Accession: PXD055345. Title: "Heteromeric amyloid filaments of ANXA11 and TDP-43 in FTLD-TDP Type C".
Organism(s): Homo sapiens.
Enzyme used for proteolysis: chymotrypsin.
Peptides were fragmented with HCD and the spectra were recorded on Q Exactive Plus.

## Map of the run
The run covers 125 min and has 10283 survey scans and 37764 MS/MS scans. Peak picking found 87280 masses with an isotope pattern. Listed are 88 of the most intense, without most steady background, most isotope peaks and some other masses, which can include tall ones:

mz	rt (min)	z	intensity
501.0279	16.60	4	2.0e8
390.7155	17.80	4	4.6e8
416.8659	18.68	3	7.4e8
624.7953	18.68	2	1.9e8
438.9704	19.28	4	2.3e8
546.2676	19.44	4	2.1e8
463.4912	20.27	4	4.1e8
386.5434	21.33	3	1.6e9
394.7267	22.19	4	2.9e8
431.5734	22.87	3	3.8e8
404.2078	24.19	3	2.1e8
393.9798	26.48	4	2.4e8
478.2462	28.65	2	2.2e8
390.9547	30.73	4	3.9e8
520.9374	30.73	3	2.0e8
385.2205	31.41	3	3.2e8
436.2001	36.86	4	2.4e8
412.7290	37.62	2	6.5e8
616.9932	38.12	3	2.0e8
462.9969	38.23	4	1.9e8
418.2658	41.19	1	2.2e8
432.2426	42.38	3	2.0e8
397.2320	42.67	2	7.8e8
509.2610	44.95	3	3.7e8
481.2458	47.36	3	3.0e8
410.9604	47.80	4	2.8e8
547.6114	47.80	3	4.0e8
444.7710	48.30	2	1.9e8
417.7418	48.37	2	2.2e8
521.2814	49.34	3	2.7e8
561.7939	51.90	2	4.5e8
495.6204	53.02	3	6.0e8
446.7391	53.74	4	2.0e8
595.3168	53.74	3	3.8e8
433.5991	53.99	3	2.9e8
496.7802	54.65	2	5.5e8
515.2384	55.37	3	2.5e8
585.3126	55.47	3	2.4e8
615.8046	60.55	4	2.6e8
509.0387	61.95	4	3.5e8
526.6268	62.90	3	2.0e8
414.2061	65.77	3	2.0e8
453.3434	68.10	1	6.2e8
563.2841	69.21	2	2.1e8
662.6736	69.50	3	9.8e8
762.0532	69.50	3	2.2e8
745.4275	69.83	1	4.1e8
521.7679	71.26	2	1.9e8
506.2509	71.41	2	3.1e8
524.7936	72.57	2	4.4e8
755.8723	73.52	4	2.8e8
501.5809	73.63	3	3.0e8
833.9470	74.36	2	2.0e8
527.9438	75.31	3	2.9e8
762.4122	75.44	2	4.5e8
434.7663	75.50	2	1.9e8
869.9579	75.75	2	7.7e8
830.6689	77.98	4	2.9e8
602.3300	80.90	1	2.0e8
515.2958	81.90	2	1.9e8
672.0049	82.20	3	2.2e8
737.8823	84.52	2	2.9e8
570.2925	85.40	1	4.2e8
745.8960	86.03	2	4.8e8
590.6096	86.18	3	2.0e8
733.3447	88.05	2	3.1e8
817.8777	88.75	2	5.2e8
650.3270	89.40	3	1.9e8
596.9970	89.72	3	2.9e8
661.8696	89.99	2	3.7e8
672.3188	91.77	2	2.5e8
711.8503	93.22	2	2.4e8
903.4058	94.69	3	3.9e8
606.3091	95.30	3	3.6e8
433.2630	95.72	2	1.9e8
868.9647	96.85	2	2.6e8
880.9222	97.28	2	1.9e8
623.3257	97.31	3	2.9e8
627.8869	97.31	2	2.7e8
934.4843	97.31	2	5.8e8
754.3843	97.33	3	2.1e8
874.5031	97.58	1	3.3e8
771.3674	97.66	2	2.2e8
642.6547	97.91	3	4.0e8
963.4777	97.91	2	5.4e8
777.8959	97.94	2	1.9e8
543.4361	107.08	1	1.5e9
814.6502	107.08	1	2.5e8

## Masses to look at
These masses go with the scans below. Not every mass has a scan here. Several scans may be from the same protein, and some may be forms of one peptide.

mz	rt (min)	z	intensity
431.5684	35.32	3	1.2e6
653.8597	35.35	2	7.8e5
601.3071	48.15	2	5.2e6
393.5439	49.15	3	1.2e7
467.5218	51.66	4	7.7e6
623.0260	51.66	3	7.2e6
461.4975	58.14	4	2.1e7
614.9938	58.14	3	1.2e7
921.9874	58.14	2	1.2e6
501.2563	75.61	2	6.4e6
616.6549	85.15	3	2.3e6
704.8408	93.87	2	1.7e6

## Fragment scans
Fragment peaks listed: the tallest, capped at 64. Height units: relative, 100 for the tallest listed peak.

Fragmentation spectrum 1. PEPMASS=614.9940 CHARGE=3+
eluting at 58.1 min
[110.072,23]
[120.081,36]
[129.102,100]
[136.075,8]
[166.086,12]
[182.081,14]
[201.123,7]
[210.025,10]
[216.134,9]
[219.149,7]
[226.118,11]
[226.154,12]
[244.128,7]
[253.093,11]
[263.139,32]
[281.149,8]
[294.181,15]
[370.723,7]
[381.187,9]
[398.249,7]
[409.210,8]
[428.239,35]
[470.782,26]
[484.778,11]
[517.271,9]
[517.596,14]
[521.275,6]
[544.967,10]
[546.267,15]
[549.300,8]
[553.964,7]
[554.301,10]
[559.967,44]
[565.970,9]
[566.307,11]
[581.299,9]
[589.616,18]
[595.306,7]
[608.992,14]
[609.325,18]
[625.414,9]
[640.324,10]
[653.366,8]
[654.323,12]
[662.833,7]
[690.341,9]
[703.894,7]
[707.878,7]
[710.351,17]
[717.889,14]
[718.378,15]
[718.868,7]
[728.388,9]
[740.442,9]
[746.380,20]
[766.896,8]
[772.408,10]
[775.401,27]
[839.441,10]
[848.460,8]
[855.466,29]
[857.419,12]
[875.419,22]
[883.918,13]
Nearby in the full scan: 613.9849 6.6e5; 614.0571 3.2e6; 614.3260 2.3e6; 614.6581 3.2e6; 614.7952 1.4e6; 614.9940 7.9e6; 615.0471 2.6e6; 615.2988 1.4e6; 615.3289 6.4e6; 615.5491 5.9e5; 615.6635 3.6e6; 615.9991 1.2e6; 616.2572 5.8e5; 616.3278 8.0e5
Candidate peptides: {"IQRVKDDIESLHDKF": "99%"}
Protein: Cytoplasmic dynein 1 heavy chain 1 (DYNC1H1, Q14204)
Annotated peaks:
[110.072,23] <imm H>
[120.081,36] <imm F>
[129.102,100] <none>
[136.075,8] <none>
[166.086,12] <y1>
[182.081,14] <none>
[201.123,7] <none>
[210.025,10] <none>
[216.134,9] <none>
[219.149,7] <none>
[226.118,11] <none>
[226.154,12] <none>
[244.128,7] <none>
[253.093,11] <none>
[263.139,32] <none>
[281.149,8] <none>
[294.181,15] <y2>
[370.723,7] <b6^2+>
[381.187,9] <int HDK>
[398.249,7] <b3>
[409.210,8] <y3>
[428.239,35] <b7^2+>
[470.782,26] <none>
[484.778,11] <b8^2+>
[517.271,9] <none>
[517.596,14] <none>
[521.275,6] <none>
[544.967,10] <none>
[546.267,15] <y4>
[549.300,8] <b9^2+>
[553.964,7] <none>
[554.301,10] <none>
[559.967,44] <none>
[565.970,9] <none>
[566.307,11] <none>
[581.299,9] <none>
[589.616,18] <none>
[595.306,7] <none>
[608.992,14] <p-H2O^3+>
[609.325,18] <p-NH3^3+>
[625.414,9] <b5>
[640.324,10] <none>
[653.366,8] <none>
[654.323,12] <none>
[662.833,7] <none>
[690.341,9] <none>
[703.894,7] <none>
[707.878,7] <none>
[710.351,17] <none>
[717.889,14] <b12^2+>
[718.378,15] <none>
[718.868,7] <none>
[728.388,9] <none>
[740.442,9] <b6>
[746.380,20] <y6>
[766.896,8] <none>
[772.408,10] <none>
[775.401,27] <b13^2+>
[839.441,10] <b14^2+>
[848.460,8] <none>
[855.466,29] <b7>
[857.419,12] <y7-H2O>
[875.419,22] <y7>
[883.918,13] <none>

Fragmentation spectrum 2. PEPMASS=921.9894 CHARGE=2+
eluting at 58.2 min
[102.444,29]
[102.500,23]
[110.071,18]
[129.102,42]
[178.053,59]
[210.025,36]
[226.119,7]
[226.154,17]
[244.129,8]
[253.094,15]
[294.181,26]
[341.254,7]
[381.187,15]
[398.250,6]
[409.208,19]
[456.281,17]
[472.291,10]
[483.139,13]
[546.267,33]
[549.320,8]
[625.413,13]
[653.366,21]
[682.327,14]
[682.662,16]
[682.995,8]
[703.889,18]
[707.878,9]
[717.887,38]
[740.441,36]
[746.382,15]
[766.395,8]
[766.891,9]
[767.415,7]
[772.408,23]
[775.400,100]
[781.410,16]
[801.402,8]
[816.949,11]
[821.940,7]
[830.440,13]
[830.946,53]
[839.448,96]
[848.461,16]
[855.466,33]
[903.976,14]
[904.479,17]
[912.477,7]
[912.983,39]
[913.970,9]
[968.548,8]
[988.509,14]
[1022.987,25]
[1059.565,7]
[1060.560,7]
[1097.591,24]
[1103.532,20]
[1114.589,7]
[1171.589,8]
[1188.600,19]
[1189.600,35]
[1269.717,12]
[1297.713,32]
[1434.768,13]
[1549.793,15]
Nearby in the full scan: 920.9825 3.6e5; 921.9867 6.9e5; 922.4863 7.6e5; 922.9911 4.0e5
Same neutral mass as scan 1, at another charge and at about the same time. The peaks in common include scan 1's b7, b12^2+, b13^2+, b14^2+, y2, y3, y4 and y6.
Candidate peptides: {"IQRVKDDIESLHDKF": "99%"}
Protein: Cytoplasmic dynein 1 heavy chain 1 (DYNC1H1, Q14204)
Annotated peaks:
[102.444,29] <none>
[102.500,23] <none>
[110.071,18] <imm H>
[129.102,42] <none>
[178.053,59] <none>
[210.025,36] <none>
[226.119,7] <none>
[226.154,17] <none>
[244.129,8] <int KD>
[253.094,15] <int HD>
[294.181,26] <y2>
[341.254,7] <none>
[381.187,15] <int HDK>
[398.250,6] <b3>
[409.208,19] <y3>
[456.281,17] <none>
[472.291,10] <none>
[483.139,13] <none>
[546.267,33] <y4>
[549.320,8] <none>
[625.413,13] <b5>
[653.366,21] <none>
[682.327,14] <none>
[682.662,16] <none>
[682.995,8] <none>
[703.889,18] <none>
[707.878,9] <none>
[717.887,38] <b12^2+>
[740.441,36] <b6>
[746.382,15] <y6>
[766.395,8] <b13-H2O^2+>
[766.891,9] <b13-NH3^2+>
[767.415,7] <none>
[772.408,23] <none>
[775.400,100] <b13^2+>
[781.410,16] <none>
[801.402,8] <none>
[816.949,11] <none>
[821.940,7] <none>
[830.440,13] <b14-H2O^2+>
[830.946,53] <none>
[839.448,96] <b14^2+>
[848.461,16] <none>
[855.466,33] <b7>
[903.976,14] <none>
[904.479,17] <none>
[912.477,7] <none>
[912.983,39] <p-H2O^2+>
[913.970,9] <none>
[968.548,8] <b8>
[988.509,14] <y8>
[1022.987,25] <none>
[1059.565,7] <none>
[1060.560,7] <none>
[1097.591,24] <b9>
[1103.532,20] <y9>
[1114.589,7] <none>
[1171.589,8] <none>
[1188.600,19] <none>
[1189.600,35] <none>
[1269.717,12] <a11>
[1297.713,32] <b11>
[1434.768,13] <b12>
[1549.793,15] <b13>

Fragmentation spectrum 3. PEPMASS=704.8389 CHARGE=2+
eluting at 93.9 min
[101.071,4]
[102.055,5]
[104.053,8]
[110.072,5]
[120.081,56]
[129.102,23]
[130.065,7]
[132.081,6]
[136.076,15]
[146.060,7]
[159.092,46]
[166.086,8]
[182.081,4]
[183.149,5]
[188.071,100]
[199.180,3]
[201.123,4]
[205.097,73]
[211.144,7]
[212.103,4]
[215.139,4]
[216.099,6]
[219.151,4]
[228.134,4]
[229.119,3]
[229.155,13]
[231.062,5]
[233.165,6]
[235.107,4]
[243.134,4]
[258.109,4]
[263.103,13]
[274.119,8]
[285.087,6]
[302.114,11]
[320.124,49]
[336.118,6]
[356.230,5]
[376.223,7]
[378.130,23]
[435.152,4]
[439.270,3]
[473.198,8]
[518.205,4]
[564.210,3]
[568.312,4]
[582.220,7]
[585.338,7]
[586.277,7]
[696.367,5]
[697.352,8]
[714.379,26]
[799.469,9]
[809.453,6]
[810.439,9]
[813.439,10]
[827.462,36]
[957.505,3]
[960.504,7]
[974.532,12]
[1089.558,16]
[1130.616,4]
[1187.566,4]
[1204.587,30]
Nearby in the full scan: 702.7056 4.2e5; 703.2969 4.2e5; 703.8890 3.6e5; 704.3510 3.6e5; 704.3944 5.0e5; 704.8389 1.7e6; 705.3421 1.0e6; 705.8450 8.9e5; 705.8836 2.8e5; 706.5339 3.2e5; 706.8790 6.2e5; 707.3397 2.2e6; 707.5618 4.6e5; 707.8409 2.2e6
Candidate peptides: {"KLNTQEIFDDW": "99%"}
Protein: Cytoplasmic dynein 1 heavy chain 1 (DYNC1H1, Q14204)
Annotated peaks:
[101.071,4] <imm Q>
[102.055,5] <imm E>
[104.053,8] <none>
[110.072,5] <none>
[120.081,56] <imm F>
[129.102,23] <none>
[130.065,7] <none>
[132.081,6] <none>
[136.076,15] <none>
[146.060,7] <none>
[159.092,46] <imm W>
[166.086,8] <none>
[182.081,4] <none>
[183.149,5] <none>
[188.071,100] <none>
[199.180,3] <none>
[201.123,4] <none>
[205.097,73] <y1>
[211.144,7] <none>
[212.103,4] <none>
[215.139,4] <int EI-CO>
[216.099,6] <int NT>
[219.151,4] <none>
[228.134,4] <int LN>
[229.119,3] <none>
[229.155,13] <none>
[231.062,5] <int DD>
[233.165,6] <none>
[235.107,4] <int FD-CO>
[243.134,4] <int EI>
[258.109,4] <int QE>
[263.103,13] <int FD>
[274.119,8] <none>
[285.087,6] <none>
[302.114,11] <y2-H2O>
[320.124,49] <y2>
[336.118,6] <none>
[356.230,5] <b3>
[376.223,7] <none>
[378.130,23] <int FDD>
[435.152,4] <y3>
[439.270,3] <b4-H2O>
[473.198,8] <int NTQE>
[518.205,4] <none>
[564.210,3] <y4-H2O>
[568.312,4] <b5-NH3>
[582.220,7] <y4>
[585.338,7] <b5>
[586.277,7] <none>
[696.367,5] <b6-H2O>
[697.352,8] <b6-NH3>
[714.379,26] <b6>
[799.469,9] <a7>
[809.453,6] <b7-H2O>
[810.439,9] <b7-NH3>
[813.439,10] <none>
[827.462,36] <b7>
[957.505,3] <b8-NH3>
[960.504,7] <none>
[974.532,12] <b8>
[1089.558,16] <b9>
[1130.616,4] <none>
[1187.566,4] <b10-NH3>
[1204.587,30] <b10>

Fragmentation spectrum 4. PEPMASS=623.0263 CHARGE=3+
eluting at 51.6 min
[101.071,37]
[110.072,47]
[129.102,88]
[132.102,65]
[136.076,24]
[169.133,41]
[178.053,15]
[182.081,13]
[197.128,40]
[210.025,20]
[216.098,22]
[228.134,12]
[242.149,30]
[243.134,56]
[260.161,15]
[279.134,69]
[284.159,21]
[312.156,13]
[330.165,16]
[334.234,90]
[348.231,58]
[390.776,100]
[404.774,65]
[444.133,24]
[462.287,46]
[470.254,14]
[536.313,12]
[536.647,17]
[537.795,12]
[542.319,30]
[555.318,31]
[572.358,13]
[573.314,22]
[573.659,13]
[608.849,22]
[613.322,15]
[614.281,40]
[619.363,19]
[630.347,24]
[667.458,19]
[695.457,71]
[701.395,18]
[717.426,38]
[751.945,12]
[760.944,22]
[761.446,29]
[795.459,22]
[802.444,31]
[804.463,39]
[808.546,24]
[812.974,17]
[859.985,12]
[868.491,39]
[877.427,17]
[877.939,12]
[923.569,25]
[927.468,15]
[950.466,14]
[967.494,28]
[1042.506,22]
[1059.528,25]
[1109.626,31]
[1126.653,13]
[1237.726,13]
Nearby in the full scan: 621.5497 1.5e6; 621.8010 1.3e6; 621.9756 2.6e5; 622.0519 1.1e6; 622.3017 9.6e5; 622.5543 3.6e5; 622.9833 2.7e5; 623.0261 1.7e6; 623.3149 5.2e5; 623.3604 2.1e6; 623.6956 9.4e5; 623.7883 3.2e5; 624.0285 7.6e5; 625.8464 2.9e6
Candidate peptides: {"IKRTPVIDADKPVSSQL": "99%"}
Protein: Cytoplasmic dynein 1 heavy chain 1 (DYNC1H1, Q14204)
Annotated peaks:
[101.071,37] <imm Q>
[110.072,47] <none>
[129.102,88] <none>
[132.102,65] <y1>
[136.076,24] <none>
[169.133,41] <int PV-CO>
[178.053,15] <none>
[182.081,13] <none>
[197.128,40] <int PV>
[210.025,20] <none>
[216.098,22] <int SQ>
[228.134,12] <none>
[242.149,30] <y2-H2O>
[243.134,56] <y2-NH3>
[260.161,15] <y2>
[279.134,69] <none>
[284.159,21] <int PVS>
[312.156,13] <none>
[330.165,16] <y3-NH3>
[334.234,90] <none>
[348.231,58] <b6^2+>
[390.776,100] <none>
[404.774,65] <b7^2+>
[444.133,24] <none>
[462.287,46] <b8^2+>
[470.254,14] <none>
[536.313,12] <none>
[536.647,17] <none>
[537.795,12] <none>
[542.319,30] <none>
[555.318,31] <b10^2+>
[572.358,13] <none>
[573.314,22] <none>
[573.659,13] <none>
[608.849,22] <none>
[613.322,15] <y6-NH3>
[614.281,40] <none>
[619.363,19] <b11^2+>
[630.347,24] <y6>
[667.458,19] <a6>
[695.457,71] <b6>
[701.395,18] <none>
[717.426,38] <b13^2+>
[751.945,12] <b14-H2O^2+>
[760.944,22] <b14^2+>
[761.446,29] <b14^2+ iso1>
[795.459,22] <b15-H2O^2+>
[802.444,31] <none>
[804.463,39] <b15^2+>
[808.546,24] <b7>
[812.974,17] <none>
[859.985,12] <b16-NH3^2+>
[868.491,39] <b16^2+>
[877.427,17] <none>
[877.939,12] <none>
[923.569,25] <b8>
[927.468,15] <y9-NH3>
[950.466,14] <none>
[967.494,28] <none>
[1042.506,22] <y10-NH3>
[1059.528,25] <y10>
[1109.626,31] <b10>
[1126.653,13] <none>
[1237.726,13] <b11>

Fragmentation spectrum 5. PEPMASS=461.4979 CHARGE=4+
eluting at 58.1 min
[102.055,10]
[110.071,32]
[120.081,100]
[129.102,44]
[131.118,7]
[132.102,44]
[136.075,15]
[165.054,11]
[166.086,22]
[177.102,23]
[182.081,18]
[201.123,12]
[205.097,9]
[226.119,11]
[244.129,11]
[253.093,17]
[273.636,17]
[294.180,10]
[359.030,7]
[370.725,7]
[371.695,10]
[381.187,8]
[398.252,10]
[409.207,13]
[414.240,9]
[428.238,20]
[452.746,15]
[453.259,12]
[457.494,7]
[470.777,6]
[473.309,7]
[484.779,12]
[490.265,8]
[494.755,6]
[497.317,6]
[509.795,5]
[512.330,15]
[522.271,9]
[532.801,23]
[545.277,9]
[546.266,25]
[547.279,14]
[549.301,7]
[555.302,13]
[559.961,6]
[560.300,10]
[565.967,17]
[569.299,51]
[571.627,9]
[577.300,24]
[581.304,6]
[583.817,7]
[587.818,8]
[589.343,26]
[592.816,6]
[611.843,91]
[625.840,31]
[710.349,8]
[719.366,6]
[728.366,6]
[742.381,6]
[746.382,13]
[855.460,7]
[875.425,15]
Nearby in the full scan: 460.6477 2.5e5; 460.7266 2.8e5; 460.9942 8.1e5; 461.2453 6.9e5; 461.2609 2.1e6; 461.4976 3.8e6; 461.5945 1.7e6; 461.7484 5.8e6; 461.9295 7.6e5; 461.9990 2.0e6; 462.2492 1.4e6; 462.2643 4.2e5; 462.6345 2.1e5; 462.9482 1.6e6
Same neutral mass as scan 2, in a different charge state and at about the same time. Shared peaks include that scan's b3, b7, y2, y3, y4 and y6.
Candidate peptides: {"IQRVKDDIESLHDKF": "99%"}
Protein: Cytoplasmic dynein 1 heavy chain 1 (DYNC1H1, Q14204)
Annotated peaks:
[102.055,10] <imm E>
[110.071,32] <imm H>
[120.081,100] <imm F>
[129.102,44] <none>
[131.118,7] <none>
[132.102,44] <none>
[136.075,15] <none>
[165.054,11] <none>
[166.086,22] <y1>
[177.102,23] <none>
[182.081,18] <none>
[201.123,12] <none>
[205.097,9] <none>
[226.119,11] <none>
[244.129,11] <none>
[253.093,17] <none>
[273.636,17] <y4^2+>
[294.180,10] <y2>
[359.030,7] <none>
[370.725,7] <b6^2+>
[371.695,10] <none>
[381.187,8] <int HDK>
[398.252,10] <b3>
[409.207,13] <y3>
[414.240,9] <none>
[428.238,20] <b7^2+>
[452.746,15] <none>
[453.259,12] <none>
[457.494,7] <none>
[470.777,6] <none>
[473.309,7] <none>
[484.779,12] <b8^2+>
[490.265,8] <none>
[494.755,6] <y8^2+>
[497.317,6] <b4>
[509.795,5] <none>
[512.330,15] <int QRVK>
[522.271,9] <none>
[532.801,23] <none>
[545.277,9] <none>
[546.266,25] <y4>
[547.279,14] <none>
[549.301,7] <b9^2+>
[555.302,13] <none>
[559.961,6] <b14^3+>
[560.300,10] <b14^3+ iso1>
[565.967,17] <none>
[569.299,51] <none>
[571.627,9] <none>
[577.300,24] <y14^3+>
[581.304,6] <none>
[583.817,7] <b10-H2O^2+>
[587.818,8] <none>
[589.343,26] <none>
[592.816,6] <b10^2+>
[611.843,91] <none>
[625.840,31] <none>
[710.349,8] <none>
[719.366,6] <none>
[728.366,6] <y6-H2O>
[742.381,6] <none>
[746.382,13] <y6>
[855.460,7] <b7>
[875.425,15] <y7>

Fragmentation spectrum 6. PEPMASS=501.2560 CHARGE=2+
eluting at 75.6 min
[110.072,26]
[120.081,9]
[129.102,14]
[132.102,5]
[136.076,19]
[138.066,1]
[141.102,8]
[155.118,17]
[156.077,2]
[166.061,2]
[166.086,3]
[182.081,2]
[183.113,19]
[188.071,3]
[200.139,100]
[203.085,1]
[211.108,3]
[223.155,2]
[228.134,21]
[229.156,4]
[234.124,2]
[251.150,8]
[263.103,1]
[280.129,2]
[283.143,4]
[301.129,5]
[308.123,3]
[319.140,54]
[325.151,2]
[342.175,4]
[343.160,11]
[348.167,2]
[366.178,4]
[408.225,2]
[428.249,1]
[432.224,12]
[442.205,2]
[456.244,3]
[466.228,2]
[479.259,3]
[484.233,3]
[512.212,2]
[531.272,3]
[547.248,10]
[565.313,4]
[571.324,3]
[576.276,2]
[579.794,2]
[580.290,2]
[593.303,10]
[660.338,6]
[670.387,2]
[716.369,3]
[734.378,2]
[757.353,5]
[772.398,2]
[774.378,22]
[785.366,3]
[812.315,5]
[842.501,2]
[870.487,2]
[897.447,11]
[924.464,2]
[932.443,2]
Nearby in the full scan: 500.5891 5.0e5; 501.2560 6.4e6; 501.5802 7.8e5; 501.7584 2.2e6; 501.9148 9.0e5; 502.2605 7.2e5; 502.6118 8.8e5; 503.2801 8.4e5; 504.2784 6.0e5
Candidate peptides: {"NINIDIHY": "99%"}
Protein: Cytoplasmic dynein 1 heavy chain 1 (DYNC1H1, Q14204)
Annotated peaks:
[110.072,26] <imm H>
[120.081,9] <none>
[129.102,14] <none>
[132.102,5] <none>
[136.076,19] <imm Y>
[138.066,1] <none>
[141.102,8] <none>
[155.118,17] <none>
[156.077,2] <none>
[166.061,2] <none>
[166.086,3] <none>
[182.081,2] <y1>
[183.113,19] <none>
[188.071,3] <none>
[200.139,100] <a2>
[203.085,1] <none>
[211.108,3] <b2-NH3>
[223.155,2] <int IH-CO>
[228.134,21] <b2>
[229.156,4] <none>
[234.124,2] <none>
[251.150,8] <int IH>
[263.103,1] <none>
[280.129,2] <none>
[283.143,4] <none>
[301.129,5] <y2-H2O>
[308.123,3] <none>
[319.140,54] <y2>
[325.151,2] <b3-NH3>
[342.175,4] <b3>
[343.160,11] <int NID>
[348.167,2] <none>
[366.178,4] <int DIH>
[408.225,2] <none>
[428.249,1] <none>
[432.224,12] <y3>
[442.205,2] <none>
[456.244,3] <int INID>
[466.228,2] <none>
[479.259,3] <int IDIH>
[484.233,3] <none>
[512.212,2] <none>
[531.272,3] <none>
[547.248,10] <y4>
[565.313,4] <none>
[571.324,3] <none>
[576.276,2] <none>
[579.794,2] <none>
[580.290,2] <none>
[593.303,10] <none>
[660.338,6] <y5>
[670.387,2] <none>
[716.369,3] <none>
[734.378,2] <none>
[757.353,5] <y6-NH3>
[772.398,2] <none>
[774.378,22] <y6>
[785.366,3] <none>
[812.315,5] <none>
[842.501,2] <none>
[870.487,2] <none>
[897.447,11] <none>
[924.464,2] <none>
[932.443,2] <none>

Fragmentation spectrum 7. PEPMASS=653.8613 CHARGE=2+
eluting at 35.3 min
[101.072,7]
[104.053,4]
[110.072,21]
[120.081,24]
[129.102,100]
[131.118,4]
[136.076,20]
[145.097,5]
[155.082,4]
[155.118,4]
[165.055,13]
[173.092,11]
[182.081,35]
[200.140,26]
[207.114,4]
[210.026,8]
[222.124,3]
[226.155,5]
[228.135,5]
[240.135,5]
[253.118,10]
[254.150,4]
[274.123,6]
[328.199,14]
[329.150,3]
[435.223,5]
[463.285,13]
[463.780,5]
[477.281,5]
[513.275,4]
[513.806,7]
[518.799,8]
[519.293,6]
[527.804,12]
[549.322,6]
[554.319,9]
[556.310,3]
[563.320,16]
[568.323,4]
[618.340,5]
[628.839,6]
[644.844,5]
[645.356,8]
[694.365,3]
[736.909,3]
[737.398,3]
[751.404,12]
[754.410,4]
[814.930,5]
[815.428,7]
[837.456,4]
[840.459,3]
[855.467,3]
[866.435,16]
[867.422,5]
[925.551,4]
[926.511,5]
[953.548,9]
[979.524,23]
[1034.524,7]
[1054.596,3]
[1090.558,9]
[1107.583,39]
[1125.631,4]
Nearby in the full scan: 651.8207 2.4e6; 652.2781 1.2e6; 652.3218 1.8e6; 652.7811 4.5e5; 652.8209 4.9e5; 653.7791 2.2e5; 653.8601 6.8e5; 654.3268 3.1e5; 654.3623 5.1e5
Candidate peptides: {"AKQIDRQLTAY": "99%"}
Protein: Cytoplasmic dynein 1 heavy chain 1 (DYNC1H1, Q14204)
Annotated peaks:
[101.072,7] <imm Q>
[104.053,4] <none>
[110.072,21] <none>
[120.081,24] <none>
[129.102,100] <none>
[131.118,4] <none>
[136.076,20] <imm Y>
[145.097,5] <int TA-CO>
[155.082,4] <int TA-H2O>
[155.118,4] <none>
[165.055,13] <none>
[173.092,11] <int TA>
[182.081,35] <y1>
[200.140,26] <b2>
[207.114,4] <none>
[210.026,8] <none>
[222.124,3] <none>
[226.155,5] <none>
[228.135,5] <none>
[240.135,5] <none>
[253.118,10] <y2>
[254.150,4] <none>
[274.123,6] <none>
[328.199,14] <b3>
[329.150,3] <none>
[435.223,5] <none>
[463.285,13] <none>
[463.780,5] <none>
[477.281,5] <b8^2+>
[513.275,4] <int QIDR>
[513.806,7] <none>
[518.799,8] <b9-H2O^2+>
[519.293,6] <b9-NH3^2+>
[527.804,12] <b9^2+>
[549.322,6] <none>
[554.319,9] <b10-H2O^2+>
[556.310,3] <b5>
[563.320,16] <b10^2+>
[568.323,4] <none>
[618.340,5] <y10^2+>
[628.839,6] <none>
[644.844,5] <p-H2O^2+>
[645.356,8] <p-NH3^2+>
[694.365,3] <none>
[736.909,3] <none>
[737.398,3] <none>
[751.404,12] <y6>
[754.410,4] <none>
[814.930,5] <none>
[815.428,7] <none>
[837.456,4] <none>
[840.459,3] <b7>
[855.467,3] <none>
[866.435,16] <y7>
[867.422,5] <none>
[925.551,4] <a8>
[926.511,5] <none>
[953.548,9] <b8>
[979.524,23] <y8>
[1034.524,7] <none>
[1054.596,3] <b9>
[1090.558,9] <y9-NH3>
[1107.583,39] <y9>
[1125.631,4] <b10>

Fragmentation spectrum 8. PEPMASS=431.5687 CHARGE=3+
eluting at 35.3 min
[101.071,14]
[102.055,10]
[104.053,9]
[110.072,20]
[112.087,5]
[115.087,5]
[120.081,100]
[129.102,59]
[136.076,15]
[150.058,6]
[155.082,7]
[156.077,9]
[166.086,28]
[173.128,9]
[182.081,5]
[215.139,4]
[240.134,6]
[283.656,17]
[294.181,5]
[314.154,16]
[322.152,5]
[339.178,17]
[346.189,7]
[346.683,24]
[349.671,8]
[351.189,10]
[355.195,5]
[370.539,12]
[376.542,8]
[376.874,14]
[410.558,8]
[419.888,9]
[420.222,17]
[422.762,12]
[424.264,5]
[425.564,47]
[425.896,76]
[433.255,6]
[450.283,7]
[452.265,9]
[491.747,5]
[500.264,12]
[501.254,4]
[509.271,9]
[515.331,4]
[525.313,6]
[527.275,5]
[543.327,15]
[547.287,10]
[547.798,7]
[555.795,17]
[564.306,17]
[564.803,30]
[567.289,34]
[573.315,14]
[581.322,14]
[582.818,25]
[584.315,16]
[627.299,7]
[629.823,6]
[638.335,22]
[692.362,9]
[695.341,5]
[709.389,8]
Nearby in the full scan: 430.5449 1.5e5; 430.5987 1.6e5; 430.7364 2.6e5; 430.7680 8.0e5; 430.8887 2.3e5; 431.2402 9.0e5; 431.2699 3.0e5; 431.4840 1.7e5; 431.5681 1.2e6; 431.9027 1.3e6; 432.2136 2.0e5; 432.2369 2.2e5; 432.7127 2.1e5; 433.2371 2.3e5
Candidate peptides: {"QARLDQMRKF": "99%"}
Protein: Cytoplasmic dynein 1 heavy chain 1 (DYNC1H1, Q14204)
Annotated peaks:
[101.071,14] <a1>
[102.055,10] <none>
[104.053,9] <imm M>
[110.072,20] <none>
[112.087,5] <imm R-NH3>
[115.087,5] <none>
[120.081,100] <imm F>
[129.102,59] <none>
[136.076,15] <none>
[150.058,6] <none>
[155.082,7] <none>
[156.077,9] <none>
[166.086,28] <y1>
[173.128,9] <none>
[182.081,5] <none>
[215.139,4] <none>
[240.134,6] <none>
[283.656,17] <b5-H2O^2+>
[294.181,5] <y2>
[314.154,16] <none>
[322.152,5] <none>
[339.178,17] <b3-NH3>
[346.189,7] <none>
[346.683,24] <y5-NH3^2+>
[349.671,8] <none>
[351.189,10] <none>
[355.195,5] <y5^2+>
[370.539,12] <none>
[376.542,8] <none>
[376.874,14] <none>
[410.558,8] <none>
[419.888,9] <none>
[420.222,17] <none>
[422.762,12] <none>
[424.264,5] <none>
[425.564,47] <p-H2O^3+>
[425.896,76] <p-NH3^3+>
[433.255,6] <y3-NH3>
[450.283,7] <y3>
[452.265,9] <b4-NH3>
[491.747,5] <b8-NH3^2+>
[500.264,12] <b8^2+>
[501.254,4] <none>
[509.271,9] <none>
[515.331,4] <none>
[525.313,6] <none>
[527.275,5] <none>
[543.327,15] <none>
[547.287,10] <none>
[547.798,7] <none>
[555.795,17] <b9-NH3^2+>
[564.306,17] <b9^2+>
[564.803,30] <none>
[567.289,34] <b5-NH3>
[573.315,14] <none>
[581.322,14] <y4>
[582.818,25] <y9^2+>
[584.315,16] <b5>
[627.299,7] <none>
[629.823,6] <none>
[638.335,22] <none>
[692.362,9] <y5-NH3>
[695.341,5] <b6-NH3>
[709.389,8] <y5>

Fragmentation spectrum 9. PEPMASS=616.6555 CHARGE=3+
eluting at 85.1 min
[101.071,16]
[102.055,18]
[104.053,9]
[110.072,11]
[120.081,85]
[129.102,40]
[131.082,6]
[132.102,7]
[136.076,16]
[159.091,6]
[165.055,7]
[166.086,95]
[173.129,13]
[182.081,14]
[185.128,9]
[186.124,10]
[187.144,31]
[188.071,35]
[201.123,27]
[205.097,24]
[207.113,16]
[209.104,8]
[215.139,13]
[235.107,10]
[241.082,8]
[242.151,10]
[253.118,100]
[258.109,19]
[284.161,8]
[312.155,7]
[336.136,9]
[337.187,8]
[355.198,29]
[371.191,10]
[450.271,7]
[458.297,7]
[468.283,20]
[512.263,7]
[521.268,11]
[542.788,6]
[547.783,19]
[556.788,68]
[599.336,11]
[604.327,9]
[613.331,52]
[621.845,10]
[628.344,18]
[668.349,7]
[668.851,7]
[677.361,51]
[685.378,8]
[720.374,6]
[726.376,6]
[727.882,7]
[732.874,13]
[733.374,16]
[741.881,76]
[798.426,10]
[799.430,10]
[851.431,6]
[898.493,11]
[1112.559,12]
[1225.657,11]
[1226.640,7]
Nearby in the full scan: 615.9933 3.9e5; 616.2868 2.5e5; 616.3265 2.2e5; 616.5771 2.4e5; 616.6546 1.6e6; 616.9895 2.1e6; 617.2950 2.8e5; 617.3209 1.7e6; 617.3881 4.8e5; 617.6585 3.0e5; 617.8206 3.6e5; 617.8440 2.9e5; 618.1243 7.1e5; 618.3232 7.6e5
Candidate peptides: {"KLDRDPASGTALQEISF": "99%"}
Protein: Cytoplasmic dynein 1 heavy chain 1 (DYNC1H1, Q14204)
Annotated peaks:
[101.071,16] <imm Q>
[102.055,18] <imm E>
[104.053,9] <none>
[110.072,11] <none>
[120.081,85] <imm F>
[129.102,40] <none>
[131.082,6] <none>
[132.102,7] <none>
[136.076,16] <none>
[159.091,6] <none>
[165.055,7] <none>
[166.086,95] <y1>
[173.129,13] <int IS-CO>
[182.081,14] <none>
[185.128,9] <int AL>
[186.124,10] <none>
[187.144,31] <none>
[188.071,35] <none>
[201.123,27] <int IS>
[205.097,24] <none>
[207.113,16] <none>
[209.104,8] <none>
[215.139,13] <none>
[235.107,10] <y2-H2O>
[241.082,8] <none>
[242.151,10] <int LQ>
[253.118,100] <y2>
[258.109,19] <int QE>
[284.161,8] <none>
[312.155,7] <none>
[336.136,9] <none>
[337.187,8] <none>
[355.198,29] <none>
[371.191,10] <int LQE>
[450.271,7] <none>
[458.297,7] <none>
[468.283,20] <none>
[512.263,7] <b10-H2O^2+>
[521.268,11] <b10^2+>
[542.788,6] <none>
[547.783,19] <b11-H2O^2+>
[556.788,68] <b11^2+>
[599.336,11] <none>
[604.327,9] <b12-H2O^2+>
[613.331,52] <b12^2+>
[621.845,10] <none>
[628.344,18] <b5>
[668.349,7] <b13-H2O^2+>
[668.851,7] <b13-NH3^2+>
[677.361,51] <b13^2+>
[685.378,8] <none>
[720.374,6] <none>
[726.376,6] <none>
[727.882,7] <none>
[732.874,13] <b14-H2O^2+>
[733.374,16] <b14-NH3^2+>
[741.881,76] <b14^2+>
[798.426,10] <b15^2+>
[799.430,10] <none>
[851.431,6] <y16-H2O^2+>
[898.493,11] <none>
[1112.559,12] <b11>
[1225.657,11] <b12>
[1226.640,7] <none>

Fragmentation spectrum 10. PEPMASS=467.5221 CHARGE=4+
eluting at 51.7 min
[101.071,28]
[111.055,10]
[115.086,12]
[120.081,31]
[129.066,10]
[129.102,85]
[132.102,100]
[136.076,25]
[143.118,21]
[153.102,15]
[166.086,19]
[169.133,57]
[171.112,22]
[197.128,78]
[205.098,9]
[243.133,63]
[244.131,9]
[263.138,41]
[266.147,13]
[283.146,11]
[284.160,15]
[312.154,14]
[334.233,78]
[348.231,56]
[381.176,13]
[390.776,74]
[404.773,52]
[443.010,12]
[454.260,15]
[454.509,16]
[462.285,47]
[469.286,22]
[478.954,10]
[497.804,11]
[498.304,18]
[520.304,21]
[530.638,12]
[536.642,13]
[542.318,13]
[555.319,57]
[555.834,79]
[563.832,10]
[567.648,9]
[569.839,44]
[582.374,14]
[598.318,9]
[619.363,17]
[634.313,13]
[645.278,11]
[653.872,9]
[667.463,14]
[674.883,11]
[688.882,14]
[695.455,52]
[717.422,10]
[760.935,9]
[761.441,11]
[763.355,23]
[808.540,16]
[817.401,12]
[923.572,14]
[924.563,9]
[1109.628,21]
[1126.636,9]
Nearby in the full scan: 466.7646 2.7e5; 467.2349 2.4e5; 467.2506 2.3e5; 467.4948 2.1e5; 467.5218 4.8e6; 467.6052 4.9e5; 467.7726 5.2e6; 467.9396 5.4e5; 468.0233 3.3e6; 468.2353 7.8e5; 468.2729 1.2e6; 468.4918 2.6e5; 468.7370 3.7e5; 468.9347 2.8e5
Same neutral mass as scan 4, at another charge and at about the same time. The peaks in common include that scan's b8, b8^2+, b10, b10^2+, b11^2+, b13^2+, b14^2+ and y1.
Candidate peptides: {"IKRTPVIDADKPVSSQL": "99%"}
Protein: Cytoplasmic dynein 1 heavy chain 1 (DYNC1H1, Q14204)
Annotated peaks:
[101.071,28] <imm Q>
[111.055,10] <none>
[115.086,12] <none>
[120.081,31] <none>
[129.066,10] <none>
[129.102,85] <none>
[132.102,100] <y1>
[136.076,25] <none>
[143.118,21] <none>
[153.102,15] <none>
[166.086,19] <none>
[169.133,57] <none>
[171.112,22] <none>
[197.128,78] <none>
[205.098,9] <none>
[243.133,63] <y2-NH3>
[244.131,9] <none>
[263.138,41] <none>
[266.147,13] <int PVS-H2O>
[283.146,11] <none>
[284.160,15] <int PVS>
[312.154,14] <none>
[334.233,78] <none>
[348.231,56] <b6^2+>
[381.176,13] <none>
[390.776,74] <none>
[404.773,52] <b7^2+>
[443.010,12] <none>
[454.260,15] <none>
[454.509,16] <none>
[462.285,47] <b8^2+>
[469.286,22] <none>
[478.954,10] <none>
[497.804,11] <b9^2+>
[498.304,18] <none>
[520.304,21] <none>
[530.638,12] <none>
[536.642,13] <b15^3+>
[542.318,13] <none>
[555.319,57] <b10^2+>
[555.834,79] <none>
[563.832,10] <none>
[567.648,9] <none>
[569.839,44] <none>
[582.374,14] <none>
[598.318,9] <none>
[619.363,17] <b11^2+>
[634.313,13] <none>
[645.278,11] <none>
[653.872,9] <none>
[667.463,14] <a6>
[674.883,11] <none>
[688.882,14] <none>
[695.455,52] <b6>
[717.422,10] <b13^2+>
[760.935,9] <b14^2+>
[761.441,11] <b14^2+ iso1>
[763.355,23] <none>
[808.540,16] <b7>
[817.401,12] <none>
[923.572,14] <b8>
[924.563,9] <none>
[1109.628,21] <b10>
[1126.636,9] <none>

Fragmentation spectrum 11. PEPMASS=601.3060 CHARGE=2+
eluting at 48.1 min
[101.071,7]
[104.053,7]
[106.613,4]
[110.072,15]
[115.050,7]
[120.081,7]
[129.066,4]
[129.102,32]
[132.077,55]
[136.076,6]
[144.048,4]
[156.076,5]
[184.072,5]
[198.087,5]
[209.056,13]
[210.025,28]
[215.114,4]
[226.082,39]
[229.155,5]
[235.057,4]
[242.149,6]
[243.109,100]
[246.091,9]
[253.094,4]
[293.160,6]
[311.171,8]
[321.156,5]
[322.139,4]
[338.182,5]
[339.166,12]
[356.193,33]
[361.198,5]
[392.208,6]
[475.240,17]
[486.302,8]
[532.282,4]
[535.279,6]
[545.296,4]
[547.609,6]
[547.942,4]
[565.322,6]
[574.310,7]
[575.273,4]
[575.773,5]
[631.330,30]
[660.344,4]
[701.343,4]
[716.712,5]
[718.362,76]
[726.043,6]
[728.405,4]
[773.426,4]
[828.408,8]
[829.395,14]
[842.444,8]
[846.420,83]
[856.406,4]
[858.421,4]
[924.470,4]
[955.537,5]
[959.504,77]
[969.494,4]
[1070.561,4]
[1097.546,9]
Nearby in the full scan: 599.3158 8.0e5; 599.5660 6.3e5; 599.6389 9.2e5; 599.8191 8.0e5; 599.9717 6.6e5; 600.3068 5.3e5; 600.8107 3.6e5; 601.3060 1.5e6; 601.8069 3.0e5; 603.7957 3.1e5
Candidate peptides: {"NQLQSGVNRW": "99%"}
Protein: Cytoplasmic dynein 1 heavy chain 1 (DYNC1H1, Q14204)
Annotated peaks:
[101.071,7] <imm Q>
[104.053,7] <none>
[106.613,4] <none>
[110.072,15] <none>
[115.050,7] <none>
[120.081,7] <none>
[129.066,4] <none>
[129.102,32] <none>
[132.077,55] <none>
[136.076,6] <none>
[144.048,4] <none>
[156.076,5] <none>
[184.072,5] <none>
[198.087,5] <none>
[209.056,13] <none>
[210.025,28] <none>
[215.114,4] <a2>
[226.082,39] <b2-NH3>
[229.155,5] <none>
[235.057,4] <none>
[242.149,6] <int QL>
[243.109,100] <b2>
[246.091,9] <none>
[253.094,4] <none>
[293.160,6] <none>
[311.171,8] <none>
[321.156,5] <none>
[322.139,4] <none>
[338.182,5] <b3-H2O>
[339.166,12] <b3-NH3>
[356.193,33] <b3>
[361.198,5] <y2>
[392.208,6] <none>
[475.240,17] <y3>
[486.302,8] <none>
[532.282,4] <none>
[535.279,6] <y9-H2O^2+>
[545.296,4] <none>
[547.609,6] <none>
[547.942,4] <none>
[565.322,6] <none>
[574.310,7] <y4>
[575.273,4] <none>
[575.773,5] <none>
[631.330,30] <y5>
[660.344,4] <none>
[701.343,4] <none>
[716.712,5] <none>
[718.362,76] <y6>
[726.043,6] <none>
[728.405,4] <none>
[773.426,4] <none>
[828.408,8] <y7-H2O>
[829.395,14] <y7-NH3>
[842.444,8] <none>
[846.420,83] <y7>
[856.406,4] <none>
[858.421,4] <none>
[924.470,4] <none>
[955.537,5] <none>
[959.504,77] <y8>
[969.494,4] <none>
[1070.561,4] <none>
[1097.546,9] <none>

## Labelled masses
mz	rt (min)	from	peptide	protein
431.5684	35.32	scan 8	QARLDQMRKF	DYNC1H1
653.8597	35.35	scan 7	AKQIDRQLTAY	DYNC1H1
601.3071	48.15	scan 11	NQLQSGVNRW	DYNC1H1
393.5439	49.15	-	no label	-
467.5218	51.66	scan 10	IKRTPVIDADKPVSSQL	DYNC1H1
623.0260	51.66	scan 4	IKRTPVIDADKPVSSQL	DYNC1H1
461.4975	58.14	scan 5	IQRVKDDIESLHDKF	DYNC1H1
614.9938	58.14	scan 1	IQRVKDDIESLHDKF	DYNC1H1
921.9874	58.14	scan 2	IQRVKDDIESLHDKF	DYNC1H1
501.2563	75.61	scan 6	NINIDIHY	DYNC1H1
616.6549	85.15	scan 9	KLDRDPASGTALQEISF	DYNC1H1
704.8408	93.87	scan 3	KLNTQEIFDDW	DYNC1H1

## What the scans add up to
- Scans 1, 2, 3, 4, 5, 6, 7, 8, 9, 10 and 11: 8 peptides of Cytoplasmic dynein 1 heavy chain 1 (DYNC1H1, Q14204). These scans cover residues 102-109, 119-135, 243-252, 261-277, 460-469, 609-623, 651-661 and 692-702 of its 4646 residues.